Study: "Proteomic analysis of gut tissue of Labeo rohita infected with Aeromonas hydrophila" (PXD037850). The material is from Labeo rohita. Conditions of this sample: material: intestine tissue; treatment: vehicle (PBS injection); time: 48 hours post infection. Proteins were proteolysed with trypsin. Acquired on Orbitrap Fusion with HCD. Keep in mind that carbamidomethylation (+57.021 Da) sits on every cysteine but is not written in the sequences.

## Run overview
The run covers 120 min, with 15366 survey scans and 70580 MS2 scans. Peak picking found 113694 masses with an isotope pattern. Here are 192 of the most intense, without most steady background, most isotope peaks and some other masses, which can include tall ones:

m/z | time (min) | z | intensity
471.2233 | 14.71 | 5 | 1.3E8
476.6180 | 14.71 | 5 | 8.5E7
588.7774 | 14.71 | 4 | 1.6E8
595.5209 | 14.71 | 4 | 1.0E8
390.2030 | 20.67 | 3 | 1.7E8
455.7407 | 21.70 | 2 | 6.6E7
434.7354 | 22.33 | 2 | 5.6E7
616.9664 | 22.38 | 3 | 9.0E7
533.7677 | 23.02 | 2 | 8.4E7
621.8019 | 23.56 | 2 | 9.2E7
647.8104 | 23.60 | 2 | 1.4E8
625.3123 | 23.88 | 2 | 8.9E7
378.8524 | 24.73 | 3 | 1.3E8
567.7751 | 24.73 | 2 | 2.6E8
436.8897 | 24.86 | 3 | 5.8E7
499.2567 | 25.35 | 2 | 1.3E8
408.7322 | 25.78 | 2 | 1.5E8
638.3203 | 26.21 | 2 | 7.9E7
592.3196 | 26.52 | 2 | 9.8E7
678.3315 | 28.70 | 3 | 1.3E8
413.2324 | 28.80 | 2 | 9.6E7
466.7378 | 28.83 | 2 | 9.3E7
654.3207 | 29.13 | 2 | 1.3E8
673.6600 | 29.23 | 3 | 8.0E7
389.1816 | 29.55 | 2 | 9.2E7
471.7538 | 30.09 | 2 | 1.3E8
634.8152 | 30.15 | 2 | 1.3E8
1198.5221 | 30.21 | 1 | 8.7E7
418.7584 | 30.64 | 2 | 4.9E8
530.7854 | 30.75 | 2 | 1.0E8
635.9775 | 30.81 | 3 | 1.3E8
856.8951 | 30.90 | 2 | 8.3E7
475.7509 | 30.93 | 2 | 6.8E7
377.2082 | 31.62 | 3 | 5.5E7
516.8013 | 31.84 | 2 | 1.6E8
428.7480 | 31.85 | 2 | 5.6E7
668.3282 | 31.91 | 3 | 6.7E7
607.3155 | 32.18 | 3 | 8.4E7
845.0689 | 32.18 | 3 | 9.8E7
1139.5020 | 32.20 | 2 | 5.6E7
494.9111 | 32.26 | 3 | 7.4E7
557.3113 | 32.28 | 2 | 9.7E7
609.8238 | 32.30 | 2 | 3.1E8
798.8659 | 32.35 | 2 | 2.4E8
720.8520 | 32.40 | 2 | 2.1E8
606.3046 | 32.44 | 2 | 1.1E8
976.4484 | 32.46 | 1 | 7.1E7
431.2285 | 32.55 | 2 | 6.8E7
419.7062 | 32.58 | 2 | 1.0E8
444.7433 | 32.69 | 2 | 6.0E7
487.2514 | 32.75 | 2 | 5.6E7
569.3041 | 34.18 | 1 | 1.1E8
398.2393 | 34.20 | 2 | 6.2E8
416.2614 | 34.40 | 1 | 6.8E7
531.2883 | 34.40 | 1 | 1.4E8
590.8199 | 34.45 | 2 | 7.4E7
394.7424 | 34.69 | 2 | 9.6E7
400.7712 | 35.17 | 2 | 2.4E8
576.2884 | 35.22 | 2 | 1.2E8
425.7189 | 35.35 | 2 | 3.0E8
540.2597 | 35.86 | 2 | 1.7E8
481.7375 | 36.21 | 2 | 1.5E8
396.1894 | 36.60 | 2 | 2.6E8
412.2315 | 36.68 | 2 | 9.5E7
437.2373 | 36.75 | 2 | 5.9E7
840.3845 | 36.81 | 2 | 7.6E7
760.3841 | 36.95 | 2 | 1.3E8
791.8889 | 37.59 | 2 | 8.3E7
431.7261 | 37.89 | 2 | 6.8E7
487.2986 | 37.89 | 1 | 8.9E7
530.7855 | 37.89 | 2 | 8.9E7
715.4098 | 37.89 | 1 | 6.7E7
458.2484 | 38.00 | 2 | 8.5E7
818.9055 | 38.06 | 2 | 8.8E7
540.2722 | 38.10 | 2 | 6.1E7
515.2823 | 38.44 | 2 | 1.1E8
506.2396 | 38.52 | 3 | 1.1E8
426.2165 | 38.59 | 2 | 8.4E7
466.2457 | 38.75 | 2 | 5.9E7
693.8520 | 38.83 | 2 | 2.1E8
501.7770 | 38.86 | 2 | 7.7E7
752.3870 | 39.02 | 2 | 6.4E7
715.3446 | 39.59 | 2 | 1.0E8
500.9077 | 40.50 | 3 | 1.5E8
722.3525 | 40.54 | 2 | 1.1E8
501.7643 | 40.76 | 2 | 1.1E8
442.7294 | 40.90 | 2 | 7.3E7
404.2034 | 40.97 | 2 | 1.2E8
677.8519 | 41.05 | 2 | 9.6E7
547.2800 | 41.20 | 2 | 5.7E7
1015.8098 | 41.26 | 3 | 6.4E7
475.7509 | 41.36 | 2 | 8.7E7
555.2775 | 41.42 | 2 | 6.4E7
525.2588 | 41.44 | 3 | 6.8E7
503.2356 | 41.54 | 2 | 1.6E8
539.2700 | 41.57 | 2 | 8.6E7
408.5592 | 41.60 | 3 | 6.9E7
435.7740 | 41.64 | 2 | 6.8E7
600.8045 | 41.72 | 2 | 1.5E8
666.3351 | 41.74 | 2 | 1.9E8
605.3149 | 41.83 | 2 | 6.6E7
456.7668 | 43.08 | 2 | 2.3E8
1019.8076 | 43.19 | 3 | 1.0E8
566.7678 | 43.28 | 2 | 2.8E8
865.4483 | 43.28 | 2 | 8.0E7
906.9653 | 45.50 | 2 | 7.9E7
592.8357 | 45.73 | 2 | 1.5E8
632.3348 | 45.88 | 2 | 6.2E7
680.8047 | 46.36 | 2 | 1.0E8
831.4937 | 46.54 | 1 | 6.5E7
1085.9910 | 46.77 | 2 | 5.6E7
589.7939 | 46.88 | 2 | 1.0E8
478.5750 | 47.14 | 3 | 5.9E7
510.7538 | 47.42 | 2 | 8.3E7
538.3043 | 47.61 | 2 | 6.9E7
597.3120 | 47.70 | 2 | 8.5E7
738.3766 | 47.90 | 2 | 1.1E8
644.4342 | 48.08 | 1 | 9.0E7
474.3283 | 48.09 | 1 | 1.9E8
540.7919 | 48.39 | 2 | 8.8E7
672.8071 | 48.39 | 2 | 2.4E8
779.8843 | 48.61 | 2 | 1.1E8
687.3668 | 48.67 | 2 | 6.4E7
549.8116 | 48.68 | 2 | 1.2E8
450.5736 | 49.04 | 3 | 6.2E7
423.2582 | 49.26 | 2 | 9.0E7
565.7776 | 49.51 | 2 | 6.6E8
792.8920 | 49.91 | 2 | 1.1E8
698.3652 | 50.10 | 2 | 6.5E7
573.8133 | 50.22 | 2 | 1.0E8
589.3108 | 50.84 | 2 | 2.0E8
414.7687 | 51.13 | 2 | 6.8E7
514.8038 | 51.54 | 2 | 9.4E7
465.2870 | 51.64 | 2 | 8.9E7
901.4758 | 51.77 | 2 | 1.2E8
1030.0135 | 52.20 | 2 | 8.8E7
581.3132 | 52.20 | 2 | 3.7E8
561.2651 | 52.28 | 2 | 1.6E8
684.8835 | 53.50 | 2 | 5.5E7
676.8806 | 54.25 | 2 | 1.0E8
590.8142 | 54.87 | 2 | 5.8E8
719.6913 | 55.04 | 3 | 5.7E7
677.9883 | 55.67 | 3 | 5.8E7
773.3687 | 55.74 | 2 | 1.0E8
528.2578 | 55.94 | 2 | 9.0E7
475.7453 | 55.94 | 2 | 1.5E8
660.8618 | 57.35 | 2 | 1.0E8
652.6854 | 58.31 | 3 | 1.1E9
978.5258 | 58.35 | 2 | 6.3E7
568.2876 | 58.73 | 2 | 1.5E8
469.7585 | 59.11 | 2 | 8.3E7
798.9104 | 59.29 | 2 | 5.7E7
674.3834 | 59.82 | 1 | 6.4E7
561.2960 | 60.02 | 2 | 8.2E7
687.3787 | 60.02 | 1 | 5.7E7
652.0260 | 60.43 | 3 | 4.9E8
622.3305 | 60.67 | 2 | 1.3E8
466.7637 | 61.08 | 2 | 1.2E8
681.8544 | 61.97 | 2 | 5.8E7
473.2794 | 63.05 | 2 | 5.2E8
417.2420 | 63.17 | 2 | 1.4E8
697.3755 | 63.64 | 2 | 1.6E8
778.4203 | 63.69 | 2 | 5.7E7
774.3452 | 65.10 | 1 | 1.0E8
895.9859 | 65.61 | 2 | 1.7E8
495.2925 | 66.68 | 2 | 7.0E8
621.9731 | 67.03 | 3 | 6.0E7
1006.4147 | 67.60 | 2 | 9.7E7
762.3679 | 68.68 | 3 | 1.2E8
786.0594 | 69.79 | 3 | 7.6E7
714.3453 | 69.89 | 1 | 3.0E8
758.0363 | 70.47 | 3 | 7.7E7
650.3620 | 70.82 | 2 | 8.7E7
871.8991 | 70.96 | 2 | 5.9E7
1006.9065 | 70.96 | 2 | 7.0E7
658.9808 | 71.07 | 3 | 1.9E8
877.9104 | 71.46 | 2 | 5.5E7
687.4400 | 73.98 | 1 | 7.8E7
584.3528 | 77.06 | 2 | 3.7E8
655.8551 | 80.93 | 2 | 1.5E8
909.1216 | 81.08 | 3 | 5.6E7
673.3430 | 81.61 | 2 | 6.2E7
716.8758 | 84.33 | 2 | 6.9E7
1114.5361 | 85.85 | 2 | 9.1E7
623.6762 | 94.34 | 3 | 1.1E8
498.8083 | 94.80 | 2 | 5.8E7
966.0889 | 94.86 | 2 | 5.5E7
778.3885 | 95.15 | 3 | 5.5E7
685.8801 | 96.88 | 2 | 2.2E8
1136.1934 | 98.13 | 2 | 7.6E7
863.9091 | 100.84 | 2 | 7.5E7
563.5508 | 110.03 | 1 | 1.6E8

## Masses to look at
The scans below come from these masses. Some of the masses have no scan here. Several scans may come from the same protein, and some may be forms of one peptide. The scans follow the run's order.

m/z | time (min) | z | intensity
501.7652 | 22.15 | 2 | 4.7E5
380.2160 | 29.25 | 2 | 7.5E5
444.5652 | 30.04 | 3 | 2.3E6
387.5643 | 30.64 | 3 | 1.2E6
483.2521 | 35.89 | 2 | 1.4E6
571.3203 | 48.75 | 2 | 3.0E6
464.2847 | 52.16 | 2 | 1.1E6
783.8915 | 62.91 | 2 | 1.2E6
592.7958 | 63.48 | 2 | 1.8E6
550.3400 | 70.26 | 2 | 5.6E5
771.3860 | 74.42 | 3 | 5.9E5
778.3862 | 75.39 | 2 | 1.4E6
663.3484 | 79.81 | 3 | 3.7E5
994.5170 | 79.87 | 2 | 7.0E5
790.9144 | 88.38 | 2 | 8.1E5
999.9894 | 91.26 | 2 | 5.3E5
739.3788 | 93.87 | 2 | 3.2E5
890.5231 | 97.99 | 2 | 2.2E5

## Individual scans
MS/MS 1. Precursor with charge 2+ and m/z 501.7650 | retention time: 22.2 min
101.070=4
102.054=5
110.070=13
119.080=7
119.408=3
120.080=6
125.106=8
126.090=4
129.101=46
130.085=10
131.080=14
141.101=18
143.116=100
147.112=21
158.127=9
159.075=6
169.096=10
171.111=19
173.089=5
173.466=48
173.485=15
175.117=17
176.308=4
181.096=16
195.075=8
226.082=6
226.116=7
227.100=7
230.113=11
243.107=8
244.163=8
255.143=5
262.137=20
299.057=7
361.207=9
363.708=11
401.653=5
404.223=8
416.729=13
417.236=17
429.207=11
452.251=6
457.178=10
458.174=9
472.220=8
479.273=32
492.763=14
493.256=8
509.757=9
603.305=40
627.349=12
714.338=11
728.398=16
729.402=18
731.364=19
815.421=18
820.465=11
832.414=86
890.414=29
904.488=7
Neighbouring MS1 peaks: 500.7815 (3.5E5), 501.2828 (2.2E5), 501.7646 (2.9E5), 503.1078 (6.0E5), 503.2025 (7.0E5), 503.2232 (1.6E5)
Ranked matches: {"GITQNQVDK": 0.99}
Assignments: a2 = 143.12; y7 = 832.41; y1-H2O = 129.10; y5 = 603.31; y1 = 147.11; y2 = 262.14; y6 = 731.36; b2 = 171.11; y6-NH3 = 714.34; y1-NH3 = 130.09; y3 = 361.21; a3 = 244.16; imm. Q = 101.07

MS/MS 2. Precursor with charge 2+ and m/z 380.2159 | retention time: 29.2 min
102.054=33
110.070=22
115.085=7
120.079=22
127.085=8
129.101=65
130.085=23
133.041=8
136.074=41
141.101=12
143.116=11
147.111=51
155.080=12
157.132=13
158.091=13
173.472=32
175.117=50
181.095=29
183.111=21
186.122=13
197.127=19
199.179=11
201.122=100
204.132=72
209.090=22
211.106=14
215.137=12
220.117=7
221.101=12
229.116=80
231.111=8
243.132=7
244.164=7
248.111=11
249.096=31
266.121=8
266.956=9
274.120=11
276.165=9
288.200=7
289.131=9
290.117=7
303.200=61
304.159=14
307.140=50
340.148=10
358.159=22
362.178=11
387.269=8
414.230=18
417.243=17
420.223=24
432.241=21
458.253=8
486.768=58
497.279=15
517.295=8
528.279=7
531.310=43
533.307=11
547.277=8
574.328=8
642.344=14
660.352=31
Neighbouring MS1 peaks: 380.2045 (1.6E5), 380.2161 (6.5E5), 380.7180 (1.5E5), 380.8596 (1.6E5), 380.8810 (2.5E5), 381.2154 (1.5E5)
Ranked matches: {"VEVEVGK": 0.99}
Assignments: a2 = 201.12; b2 = 229.12; y2 = 204.13; y1-H2O = 129.10; y3 = 303.20; y1 = 147.11; y5 = 531.31; imm. E = 102.05; y6 = 660.35; y1-NH3 = 130.09; int(EVE) = 358.16; y4 = 432.24; y4-H2O = 414.23; b2-H2O = 211.11; y6-H2O = 642.34; y2-H2O = 186.12; int(EVE-H2O) = 340.15

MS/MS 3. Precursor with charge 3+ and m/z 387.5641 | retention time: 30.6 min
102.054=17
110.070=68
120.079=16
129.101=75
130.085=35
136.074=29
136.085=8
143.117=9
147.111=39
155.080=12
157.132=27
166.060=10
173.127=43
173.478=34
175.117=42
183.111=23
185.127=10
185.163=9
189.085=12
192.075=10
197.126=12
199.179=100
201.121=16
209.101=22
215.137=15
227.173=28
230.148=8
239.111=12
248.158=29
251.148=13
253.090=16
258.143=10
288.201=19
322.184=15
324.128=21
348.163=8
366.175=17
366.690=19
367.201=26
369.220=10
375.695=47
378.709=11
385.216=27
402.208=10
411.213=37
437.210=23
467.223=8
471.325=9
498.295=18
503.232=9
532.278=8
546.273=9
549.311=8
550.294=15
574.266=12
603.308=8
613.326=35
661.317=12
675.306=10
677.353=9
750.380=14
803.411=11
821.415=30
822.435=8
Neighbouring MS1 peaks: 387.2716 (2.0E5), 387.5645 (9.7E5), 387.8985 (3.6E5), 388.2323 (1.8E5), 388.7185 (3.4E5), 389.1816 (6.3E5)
Ranked matches: {"ILIAHDIHTK": 0.99}
Assignments: a2 = 199.18; y1-H2O = 129.10; imm. H = 110.07; y6++ = 375.70; y1 = 147.11; y7++ = 411.21; y1-NH3 = 130.09; y5 = 613.33; y7 = 821.42; y2 = 248.16; b2 = 227.17; int(IA-CO) = 157.13; y3 = 385.22; int(IAHD) = 437.21; int(AH) = 209.10; int(AHD) = 324.13; y6-H2O++ = 366.69; y4 = 498.30; int(HDI) = 366.18; int(HD) = 253.09; int(IAH) = 322.18; y6 = 750.38; int(IH) = 251.15; int(HT) = 239.11; y7-H2O = 803.41; int(IA) = 185.13; y7-H2O++ = 402.21; int(HDIH) = 503.23; int(DIHT) = 467.22; y2-H2O = 230.15

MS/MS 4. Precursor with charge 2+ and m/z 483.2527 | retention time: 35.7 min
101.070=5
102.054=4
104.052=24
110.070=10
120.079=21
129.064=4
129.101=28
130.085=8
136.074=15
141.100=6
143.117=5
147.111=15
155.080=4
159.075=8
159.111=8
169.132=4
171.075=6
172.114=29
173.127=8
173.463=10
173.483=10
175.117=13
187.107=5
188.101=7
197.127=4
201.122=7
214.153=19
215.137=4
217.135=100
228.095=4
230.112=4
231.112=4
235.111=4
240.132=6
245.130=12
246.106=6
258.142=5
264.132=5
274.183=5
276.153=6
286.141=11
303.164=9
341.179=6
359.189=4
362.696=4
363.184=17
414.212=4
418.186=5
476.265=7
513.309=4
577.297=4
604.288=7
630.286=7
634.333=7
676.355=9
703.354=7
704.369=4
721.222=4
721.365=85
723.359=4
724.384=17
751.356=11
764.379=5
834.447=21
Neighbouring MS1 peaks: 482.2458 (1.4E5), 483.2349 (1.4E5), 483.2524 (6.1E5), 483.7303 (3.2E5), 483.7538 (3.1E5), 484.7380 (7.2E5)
Ranked matches: {"MLSGTISEK": 0.99}
Assignments: a2 = 217.14; y7 = 721.37; y1-H2O = 129.10; imm. M = 104.05; y8 = 834.45; y3 = 363.18; y1 = 147.11; b2 = 245.13; int(GT) = 159.08; y1-NH3 = 130.09; int(LS-CO) = 173.13; y4 = 476.27; y6 = 634.33; int(LS) = 201.12; y7-H2O = 703.35; int(SGT) = 246.11; y2 = 276.15; y2-H2O = 258.14; int(LSGT) = 359.19; imm. E = 102.05; int(TI-H2O) = 197.13; int(TI) = 215.14; int(SGT-H2O) = 228.10

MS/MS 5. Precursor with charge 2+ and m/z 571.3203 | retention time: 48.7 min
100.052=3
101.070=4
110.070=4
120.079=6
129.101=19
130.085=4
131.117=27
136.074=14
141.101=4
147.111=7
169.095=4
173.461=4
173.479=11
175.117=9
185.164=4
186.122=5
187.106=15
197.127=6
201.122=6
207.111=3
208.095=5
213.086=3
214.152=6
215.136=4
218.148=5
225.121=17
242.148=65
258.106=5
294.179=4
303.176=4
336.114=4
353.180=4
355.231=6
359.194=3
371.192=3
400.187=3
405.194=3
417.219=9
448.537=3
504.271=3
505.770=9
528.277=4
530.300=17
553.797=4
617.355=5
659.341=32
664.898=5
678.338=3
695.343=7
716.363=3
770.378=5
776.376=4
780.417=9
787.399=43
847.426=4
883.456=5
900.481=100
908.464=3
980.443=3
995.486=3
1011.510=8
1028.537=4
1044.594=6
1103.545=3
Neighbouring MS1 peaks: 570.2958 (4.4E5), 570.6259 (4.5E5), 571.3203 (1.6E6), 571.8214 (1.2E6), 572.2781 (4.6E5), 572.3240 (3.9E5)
Ranked matches: {"LQLQELNQR": 0.99}
Assignments: y7 = 900.48; b2 = 242.15; y6 = 787.40; y5 = 659.34; b2-NH3 = 225.12; y4 = 530.30; y8-H2O++ = 505.77; y3 = 417.22; y1 = 175.12; y8-NH3 = 1011.51; b3 = 355.23; a2 = 214.15; y6-NH3 = 770.38; y7-NH3 = 883.46; int(QE) = 258.11; y8 = 1028.54; y2 = 303.18; imm. Q = 101.07; int(LQE-H2O) = 353.18; int(LQE) = 371.19; y3-NH3 = 400.19

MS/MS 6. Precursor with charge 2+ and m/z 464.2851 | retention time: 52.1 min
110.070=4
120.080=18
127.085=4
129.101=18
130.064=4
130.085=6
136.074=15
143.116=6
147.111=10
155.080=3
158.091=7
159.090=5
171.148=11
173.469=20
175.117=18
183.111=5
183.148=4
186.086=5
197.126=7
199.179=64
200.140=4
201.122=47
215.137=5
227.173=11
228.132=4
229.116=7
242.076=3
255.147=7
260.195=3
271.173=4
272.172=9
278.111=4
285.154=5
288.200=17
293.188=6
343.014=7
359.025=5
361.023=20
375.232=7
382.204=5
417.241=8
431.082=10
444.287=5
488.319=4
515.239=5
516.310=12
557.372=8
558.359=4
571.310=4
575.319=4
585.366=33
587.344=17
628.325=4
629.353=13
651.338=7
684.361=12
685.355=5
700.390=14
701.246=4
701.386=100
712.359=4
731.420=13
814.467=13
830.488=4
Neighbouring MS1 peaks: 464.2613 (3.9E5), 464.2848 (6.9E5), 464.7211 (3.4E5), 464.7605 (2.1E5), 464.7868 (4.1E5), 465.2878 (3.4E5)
Ranked matches: {"LINAVELR": 0.99}
Assignments: y6 = 701.39; a2 = 199.18; y1 = 175.12; y2 = 288.20; y5 = 587.34; y7 = 814.47; y6-NH3 = 684.36; y4 = 516.31; b2 = 227.17; y3 = 417.24; y1-NH3 = 158.09; int(NAV) = 285.15; y2-NH3 = 271.17

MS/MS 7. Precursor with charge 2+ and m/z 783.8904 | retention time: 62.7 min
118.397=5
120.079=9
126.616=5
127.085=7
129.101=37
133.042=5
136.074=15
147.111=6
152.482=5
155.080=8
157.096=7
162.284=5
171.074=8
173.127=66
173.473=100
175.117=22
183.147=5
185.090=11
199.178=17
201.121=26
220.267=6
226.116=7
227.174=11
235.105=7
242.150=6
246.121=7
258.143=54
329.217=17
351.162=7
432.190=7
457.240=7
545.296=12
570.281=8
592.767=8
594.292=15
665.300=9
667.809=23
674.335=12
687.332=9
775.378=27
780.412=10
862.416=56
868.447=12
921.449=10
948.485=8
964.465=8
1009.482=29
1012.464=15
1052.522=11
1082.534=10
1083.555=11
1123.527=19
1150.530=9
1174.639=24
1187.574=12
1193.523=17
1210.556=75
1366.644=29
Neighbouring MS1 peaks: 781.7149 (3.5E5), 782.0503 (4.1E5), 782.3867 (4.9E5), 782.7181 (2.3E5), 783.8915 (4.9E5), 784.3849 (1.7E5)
Ranked matches: {"SIGVSNFSTEQLER": 0.99}
Assignments: y10 = 1210.56; a2 = 173.13; y7 = 862.42; b3 = 258.14; int(GV-CO) = 129.10; y12 = 1366.64; y8 = 1009.48; parent-NH3++ = 775.38; b2 = 201.12; y1 = 175.12; y9 = 1123.53; y10-NH3 = 1193.52; y4 = 545.30; y5 = 674.34; imm. F = 120.08; b7-H2O = 687.33; b11 = 1150.53; int(FS) = 235.11; int(GV) = 157.10

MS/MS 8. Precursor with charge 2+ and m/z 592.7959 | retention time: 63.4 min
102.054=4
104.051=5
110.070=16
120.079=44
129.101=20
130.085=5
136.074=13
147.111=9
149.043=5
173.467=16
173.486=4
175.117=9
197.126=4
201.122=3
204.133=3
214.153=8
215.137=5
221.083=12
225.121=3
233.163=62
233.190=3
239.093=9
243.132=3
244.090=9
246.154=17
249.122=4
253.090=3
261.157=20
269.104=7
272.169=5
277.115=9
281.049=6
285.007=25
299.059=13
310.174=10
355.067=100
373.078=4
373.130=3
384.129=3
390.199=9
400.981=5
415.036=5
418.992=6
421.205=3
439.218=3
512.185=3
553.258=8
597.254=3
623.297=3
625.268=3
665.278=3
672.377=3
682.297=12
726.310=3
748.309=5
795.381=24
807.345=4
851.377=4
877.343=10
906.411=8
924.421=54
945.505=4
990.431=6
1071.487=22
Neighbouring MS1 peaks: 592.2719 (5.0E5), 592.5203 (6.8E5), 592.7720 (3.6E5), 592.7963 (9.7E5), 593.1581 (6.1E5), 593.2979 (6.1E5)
Ranked matches: {"LFELENEYK": 0.99}
Assignments: a2 = 233.16; y7 = 924.42; imm. F = 120.08; y6 = 795.38; y8 = 1071.49; b2 = 261.16; y1-H2O = 129.10; imm. Y = 136.07; y5 = 682.30; y2 = 310.17; int(EN) = 244.09; b3 = 390.20; int(FE) = 277.12; y1 = 147.11; y7-H2O = 906.41; y4 = 553.26; y1-NH3 = 130.09; int(EL-CO) = 215.14; int(FE-CO) = 249.12; imm. E = 102.05; int(EL-H2O) = 225.12; y3 = 439.22; y3-H2O = 421.21; int(ENE) = 373.13; int(EL) = 243.13

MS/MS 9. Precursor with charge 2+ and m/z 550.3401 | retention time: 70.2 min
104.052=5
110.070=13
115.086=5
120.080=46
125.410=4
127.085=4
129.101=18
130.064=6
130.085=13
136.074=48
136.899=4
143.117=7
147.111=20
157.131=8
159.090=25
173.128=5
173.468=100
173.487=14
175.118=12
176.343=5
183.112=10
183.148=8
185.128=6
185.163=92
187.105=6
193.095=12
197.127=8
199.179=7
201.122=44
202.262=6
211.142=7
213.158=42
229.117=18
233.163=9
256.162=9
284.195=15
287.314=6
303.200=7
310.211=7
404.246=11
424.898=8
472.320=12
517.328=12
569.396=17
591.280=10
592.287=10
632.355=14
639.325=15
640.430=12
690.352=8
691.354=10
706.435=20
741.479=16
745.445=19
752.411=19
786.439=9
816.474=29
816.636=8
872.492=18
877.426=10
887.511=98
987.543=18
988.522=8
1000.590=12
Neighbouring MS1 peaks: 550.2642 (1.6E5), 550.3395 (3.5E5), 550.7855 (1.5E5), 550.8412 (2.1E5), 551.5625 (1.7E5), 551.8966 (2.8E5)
Ranked matches: {"VLAALDLTGVK": 0.99}
Assignments: y9 = 887.51; a2 = 185.16; b2 = 213.16; y8 = 816.47; y1 = 147.11; y7 = 745.45; y1-H2O = 129.10; b3 = 284.20; y6 = 632.36; y1-NH3 = 130.09; y5 = 517.33; y10 = 1000.59; y4 = 404.25; int(LAA) = 256.16; y3 = 303.20

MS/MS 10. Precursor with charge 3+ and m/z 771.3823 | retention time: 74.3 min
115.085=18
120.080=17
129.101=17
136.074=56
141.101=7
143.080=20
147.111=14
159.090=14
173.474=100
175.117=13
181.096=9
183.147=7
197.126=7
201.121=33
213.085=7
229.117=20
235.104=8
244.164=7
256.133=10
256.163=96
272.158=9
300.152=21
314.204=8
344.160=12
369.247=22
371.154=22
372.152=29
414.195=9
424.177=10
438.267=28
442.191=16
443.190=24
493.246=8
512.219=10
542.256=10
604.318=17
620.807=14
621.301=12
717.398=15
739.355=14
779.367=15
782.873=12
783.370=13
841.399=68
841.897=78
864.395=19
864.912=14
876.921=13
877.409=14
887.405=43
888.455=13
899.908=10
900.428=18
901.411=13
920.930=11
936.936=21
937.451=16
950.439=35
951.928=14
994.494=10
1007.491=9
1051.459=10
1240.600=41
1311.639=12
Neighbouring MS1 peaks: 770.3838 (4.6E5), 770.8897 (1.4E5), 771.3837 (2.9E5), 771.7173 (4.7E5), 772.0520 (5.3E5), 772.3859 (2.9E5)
Ranked matches: {"DIALTAYSPFGSPGRPSEYQR": 0.90}
Assignments: imm. Y = 136.07; y17++ = 950.44; a2 = 201.12; b3 = 300.15; b2 = 229.12; y15++ = 864.40; imm. F = 120.08; y6 = 779.37; y13++ = 739.36; y1 = 175.12; y14++ isotope = 783.37; y14++ = 782.87; y16++ = 899.91; a3 = 272.16

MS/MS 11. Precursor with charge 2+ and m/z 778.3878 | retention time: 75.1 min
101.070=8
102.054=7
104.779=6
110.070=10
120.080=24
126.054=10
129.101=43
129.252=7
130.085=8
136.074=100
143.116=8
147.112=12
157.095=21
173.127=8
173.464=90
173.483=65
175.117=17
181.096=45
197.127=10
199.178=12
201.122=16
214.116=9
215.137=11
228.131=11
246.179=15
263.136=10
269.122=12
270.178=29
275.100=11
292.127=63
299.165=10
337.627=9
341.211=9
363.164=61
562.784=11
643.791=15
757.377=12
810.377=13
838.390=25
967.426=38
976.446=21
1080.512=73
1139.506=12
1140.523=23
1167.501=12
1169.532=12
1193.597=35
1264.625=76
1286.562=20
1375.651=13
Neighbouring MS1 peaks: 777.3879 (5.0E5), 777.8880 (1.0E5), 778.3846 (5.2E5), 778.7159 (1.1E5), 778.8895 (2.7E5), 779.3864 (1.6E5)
Ranked matches: {"YQAIIEELEYER": 0.99}
Assignments: imm. Y = 136.07; y10 = 1264.63; y8 = 1080.51; b2 = 292.13; b3 = 363.16; y7 = 967.43; y9 = 1193.60; y6 = 838.39; y1 = 175.12; y11-NH3 = 1375.65; b2-NH3 = 275.10; imm. Q = 101.07; imm. E = 102.05

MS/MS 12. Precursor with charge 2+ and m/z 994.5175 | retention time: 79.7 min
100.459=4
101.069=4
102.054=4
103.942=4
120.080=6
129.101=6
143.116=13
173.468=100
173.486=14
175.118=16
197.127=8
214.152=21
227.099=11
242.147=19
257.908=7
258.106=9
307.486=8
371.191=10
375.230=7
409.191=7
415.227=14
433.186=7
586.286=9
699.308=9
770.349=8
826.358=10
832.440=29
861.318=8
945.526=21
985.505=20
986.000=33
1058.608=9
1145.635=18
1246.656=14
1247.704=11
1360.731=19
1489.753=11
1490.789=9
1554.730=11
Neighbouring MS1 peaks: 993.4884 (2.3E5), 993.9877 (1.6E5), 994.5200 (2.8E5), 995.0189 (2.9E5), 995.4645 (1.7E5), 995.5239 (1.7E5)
Ranked matches: {"QLEQENTSLITEINSIR": 0.99}
Assignments: parent-NH3++ = 986.00; y7 = 832.44; a2 = 214.15; y8 = 945.53; parent-H2O++ = 985.51; b2 = 242.15; y12 = 1360.73; y10 = 1145.64; y1 = 175.12; y13 = 1489.75; b7-NH3 = 826.36; b3 = 371.19; int(EQ) = 258.11; y9 = 1058.61; y3 = 375.23; a1 = 101.07; imm. E = 102.05

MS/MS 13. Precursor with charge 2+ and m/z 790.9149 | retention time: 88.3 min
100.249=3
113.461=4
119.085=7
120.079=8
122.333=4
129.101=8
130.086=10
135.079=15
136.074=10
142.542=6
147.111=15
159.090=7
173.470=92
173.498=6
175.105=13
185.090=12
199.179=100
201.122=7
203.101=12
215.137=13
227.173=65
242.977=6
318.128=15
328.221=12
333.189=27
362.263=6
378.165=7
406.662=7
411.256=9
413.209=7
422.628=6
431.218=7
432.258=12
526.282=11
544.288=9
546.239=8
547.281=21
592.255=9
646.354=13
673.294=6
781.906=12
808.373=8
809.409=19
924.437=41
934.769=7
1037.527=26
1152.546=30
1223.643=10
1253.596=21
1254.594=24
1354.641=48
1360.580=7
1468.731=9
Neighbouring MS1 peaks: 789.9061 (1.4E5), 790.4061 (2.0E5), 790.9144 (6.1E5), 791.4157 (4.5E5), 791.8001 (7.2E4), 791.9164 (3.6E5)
Ranked matches: {"ILTTDIDYVDVWK": 0.99}
Assignments: a2 = 199.18; b2 = 227.17; y11 = 1354.64; y7 = 924.44; y9 = 1152.55; y2 = 333.19; y8 = 1037.53; y10 isotope = 1254.59; y10 = 1253.60; y4 = 547.28; y6 = 809.41; y1 = 147.11; int(TTD) = 318.13; y5 = 646.35; int(LT) = 215.14; int(TT-CO) = 175.11; y3 = 432.26; int(TT) = 203.10; parent-H2O++ = 781.91; b3 = 328.22; int(TT-H2O) = 185.09; b5-H2O = 526.28; imm. Y = 136.07; y1-NH3 = 130.09; b4-H2O = 411.26; b5 = 544.29; y1-H2O = 129.10; imm. W = 159.09; int(DYV) = 378.17

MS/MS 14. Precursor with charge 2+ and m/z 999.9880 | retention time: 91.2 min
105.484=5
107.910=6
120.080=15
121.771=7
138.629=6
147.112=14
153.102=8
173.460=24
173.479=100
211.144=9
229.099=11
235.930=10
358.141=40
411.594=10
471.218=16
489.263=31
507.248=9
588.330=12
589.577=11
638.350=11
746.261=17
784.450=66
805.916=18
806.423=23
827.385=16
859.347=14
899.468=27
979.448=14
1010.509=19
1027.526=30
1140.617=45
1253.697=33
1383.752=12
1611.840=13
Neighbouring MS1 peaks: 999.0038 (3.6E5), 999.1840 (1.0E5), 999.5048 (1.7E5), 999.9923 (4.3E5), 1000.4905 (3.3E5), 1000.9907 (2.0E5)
Ranked matches: {"GDTDPMELLQDPVVGDVAK": 0.99}
Assignments: y8 = 784.45; y11 = 1140.62; int(PME) = 358.14; y12 = 1253.70; y5 = 489.26; y10 = 1027.53; y9 = 899.47; y15++ isotope = 806.42; y10-NH3 = 1010.51; y15++ = 805.92; b7 = 746.26; b8 = 859.35; y1 = 147.11; y6 = 588.33; int(PM) = 229.10

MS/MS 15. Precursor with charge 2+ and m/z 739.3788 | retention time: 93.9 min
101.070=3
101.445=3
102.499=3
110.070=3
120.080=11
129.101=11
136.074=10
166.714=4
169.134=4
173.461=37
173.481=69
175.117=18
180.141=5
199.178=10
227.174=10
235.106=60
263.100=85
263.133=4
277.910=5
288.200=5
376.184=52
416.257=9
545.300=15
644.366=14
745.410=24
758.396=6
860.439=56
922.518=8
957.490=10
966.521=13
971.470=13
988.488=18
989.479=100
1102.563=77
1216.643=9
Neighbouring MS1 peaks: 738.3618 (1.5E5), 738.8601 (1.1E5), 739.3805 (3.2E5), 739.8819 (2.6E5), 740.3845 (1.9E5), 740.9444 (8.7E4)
Ranked matches: {"DFLLEDTVEQLR": 0.99}
Assignments: y8 = 989.48; b2 = 263.10; y9 = 1102.56; a2 = 235.11; y7 = 860.44; b3 = 376.18; y6 = 745.41; y1 = 175.12; y4 = 545.30; y5 = 644.37; y8-H2O = 971.47; imm. F = 120.08; int(LL-CO) = 199.18; int(LL) = 227.17; y3 = 416.26; y2 = 288.20; imm. Q = 101.07

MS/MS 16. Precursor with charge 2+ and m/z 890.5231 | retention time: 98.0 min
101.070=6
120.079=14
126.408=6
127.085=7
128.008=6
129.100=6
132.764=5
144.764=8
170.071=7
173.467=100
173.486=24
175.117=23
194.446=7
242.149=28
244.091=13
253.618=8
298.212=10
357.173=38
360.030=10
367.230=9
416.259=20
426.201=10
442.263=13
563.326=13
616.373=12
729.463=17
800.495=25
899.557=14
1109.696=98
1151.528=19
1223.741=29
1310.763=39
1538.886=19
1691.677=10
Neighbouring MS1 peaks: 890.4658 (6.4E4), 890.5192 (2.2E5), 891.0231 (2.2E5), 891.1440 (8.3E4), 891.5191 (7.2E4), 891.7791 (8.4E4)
Ranked matches: {"LQDISNPIVAINTLLR": 0.99}
Assignments: y10 = 1109.70; y12 = 1310.76; b3 = 357.17; y11 = 1223.74; b2 = 242.15; y7 = 800.50; y1 = 175.12; y14 = 1538.89; y6 = 729.46; y8 = 899.56; int(INTL) = 442.26; int(QD) = 244.09; y5 = 616.37; imm. Q = 101.07

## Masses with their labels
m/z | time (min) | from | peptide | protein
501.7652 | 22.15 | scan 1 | GITQNQVDK | N-acetyltaurine hydrolase (A0A498NZP2)
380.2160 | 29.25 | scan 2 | VEVEVGK | Tyrosine aminotransferase (A0A498MY15)
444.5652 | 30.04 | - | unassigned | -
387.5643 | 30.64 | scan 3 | ILIAHDIHTK | N-acetyltaurine hydrolase (A0A498NZP2)
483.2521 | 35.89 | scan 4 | MLSGTISEK | IF rod domain-containing protein (A0ABQ8LSD0)
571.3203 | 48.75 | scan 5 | LQLQELNQR | IF rod domain-containing protein (A0ABQ8LSD0)
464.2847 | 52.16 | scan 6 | LINAVELR | Methionine--tRNA ligase, cytoplasmic (A0A498NF02)
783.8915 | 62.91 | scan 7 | SIGVSNFSTEQLER | Tyrosine aminotransferase (A0A498MY15)
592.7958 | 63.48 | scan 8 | LFELENEYK | IF rod domain-containing protein (A0ABQ8LSD0)
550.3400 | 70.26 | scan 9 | VLAALDLTGVK | Methionine--tRNA ligase, cytoplasmic (A0A498NF02)
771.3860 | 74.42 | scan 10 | DIALTAYSPFGSPGRPSEYQR | Tyrosine aminotransferase (A0A498MY15)
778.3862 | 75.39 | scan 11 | YQAIIEELEYER | IF rod domain-containing protein (A0ABQ8LSD0)
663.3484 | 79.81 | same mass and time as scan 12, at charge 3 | QLEQENTSLITEINSIR | IF rod domain-containing protein (A0ABQ8LSD0)
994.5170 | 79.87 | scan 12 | QLEQENTSLITEINSIR | IF rod domain-containing protein (A0ABQ8LSD0)
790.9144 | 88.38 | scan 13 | ILTTDIDYVDVWK | Tyrosine aminotransferase (A0A498MY15)
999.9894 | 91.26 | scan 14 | GDTDPMELLQDPVVGDVAK | Tyrosine aminotransferase (A0A498MY15)
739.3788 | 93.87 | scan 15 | DFLLEDTVEQLR | Methionine--tRNA ligase, cytoplasmic (A0A498NF02)
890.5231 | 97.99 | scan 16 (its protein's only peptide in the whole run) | LQDISNPIVAINTLLR | Nuclear pore complex Nup160 (A0A498NYB9) (rests on one peptide)

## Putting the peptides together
- Scans 1 and 3: 2 peptides of N-acetyltaurine hydrolase (ROHU_002133, A0A498NZP2). These scans cover residues 293-302 and 328-336 of its 349 residues.
- Scans 2, 7, 10, 13 and 14: 5 peptides of Tyrosine aminotransferase (ROHU_022038, A0A498MY15). These scans cover residues 951-957, 992-1004, 1017-1030 and 1063-1102 of its 1166 residues.
- Scans 4, 5, 8, 11 and 12: 5 peptides of IF rod domain-containing protein (H4Q32_013843, A0ABQ8LSD0). These scans cover residues 13-21, 31-47, 132-140, 265-276 and 278-286 of its 308 residues.
- Scans 6, 9 and 15: 3 peptides of Methionine--tRNA ligase, cytoplasmic (ROHU_018381, A0A498NF02). These scans cover residues 15-25, 388-399 and 435-442 of its 849 residues.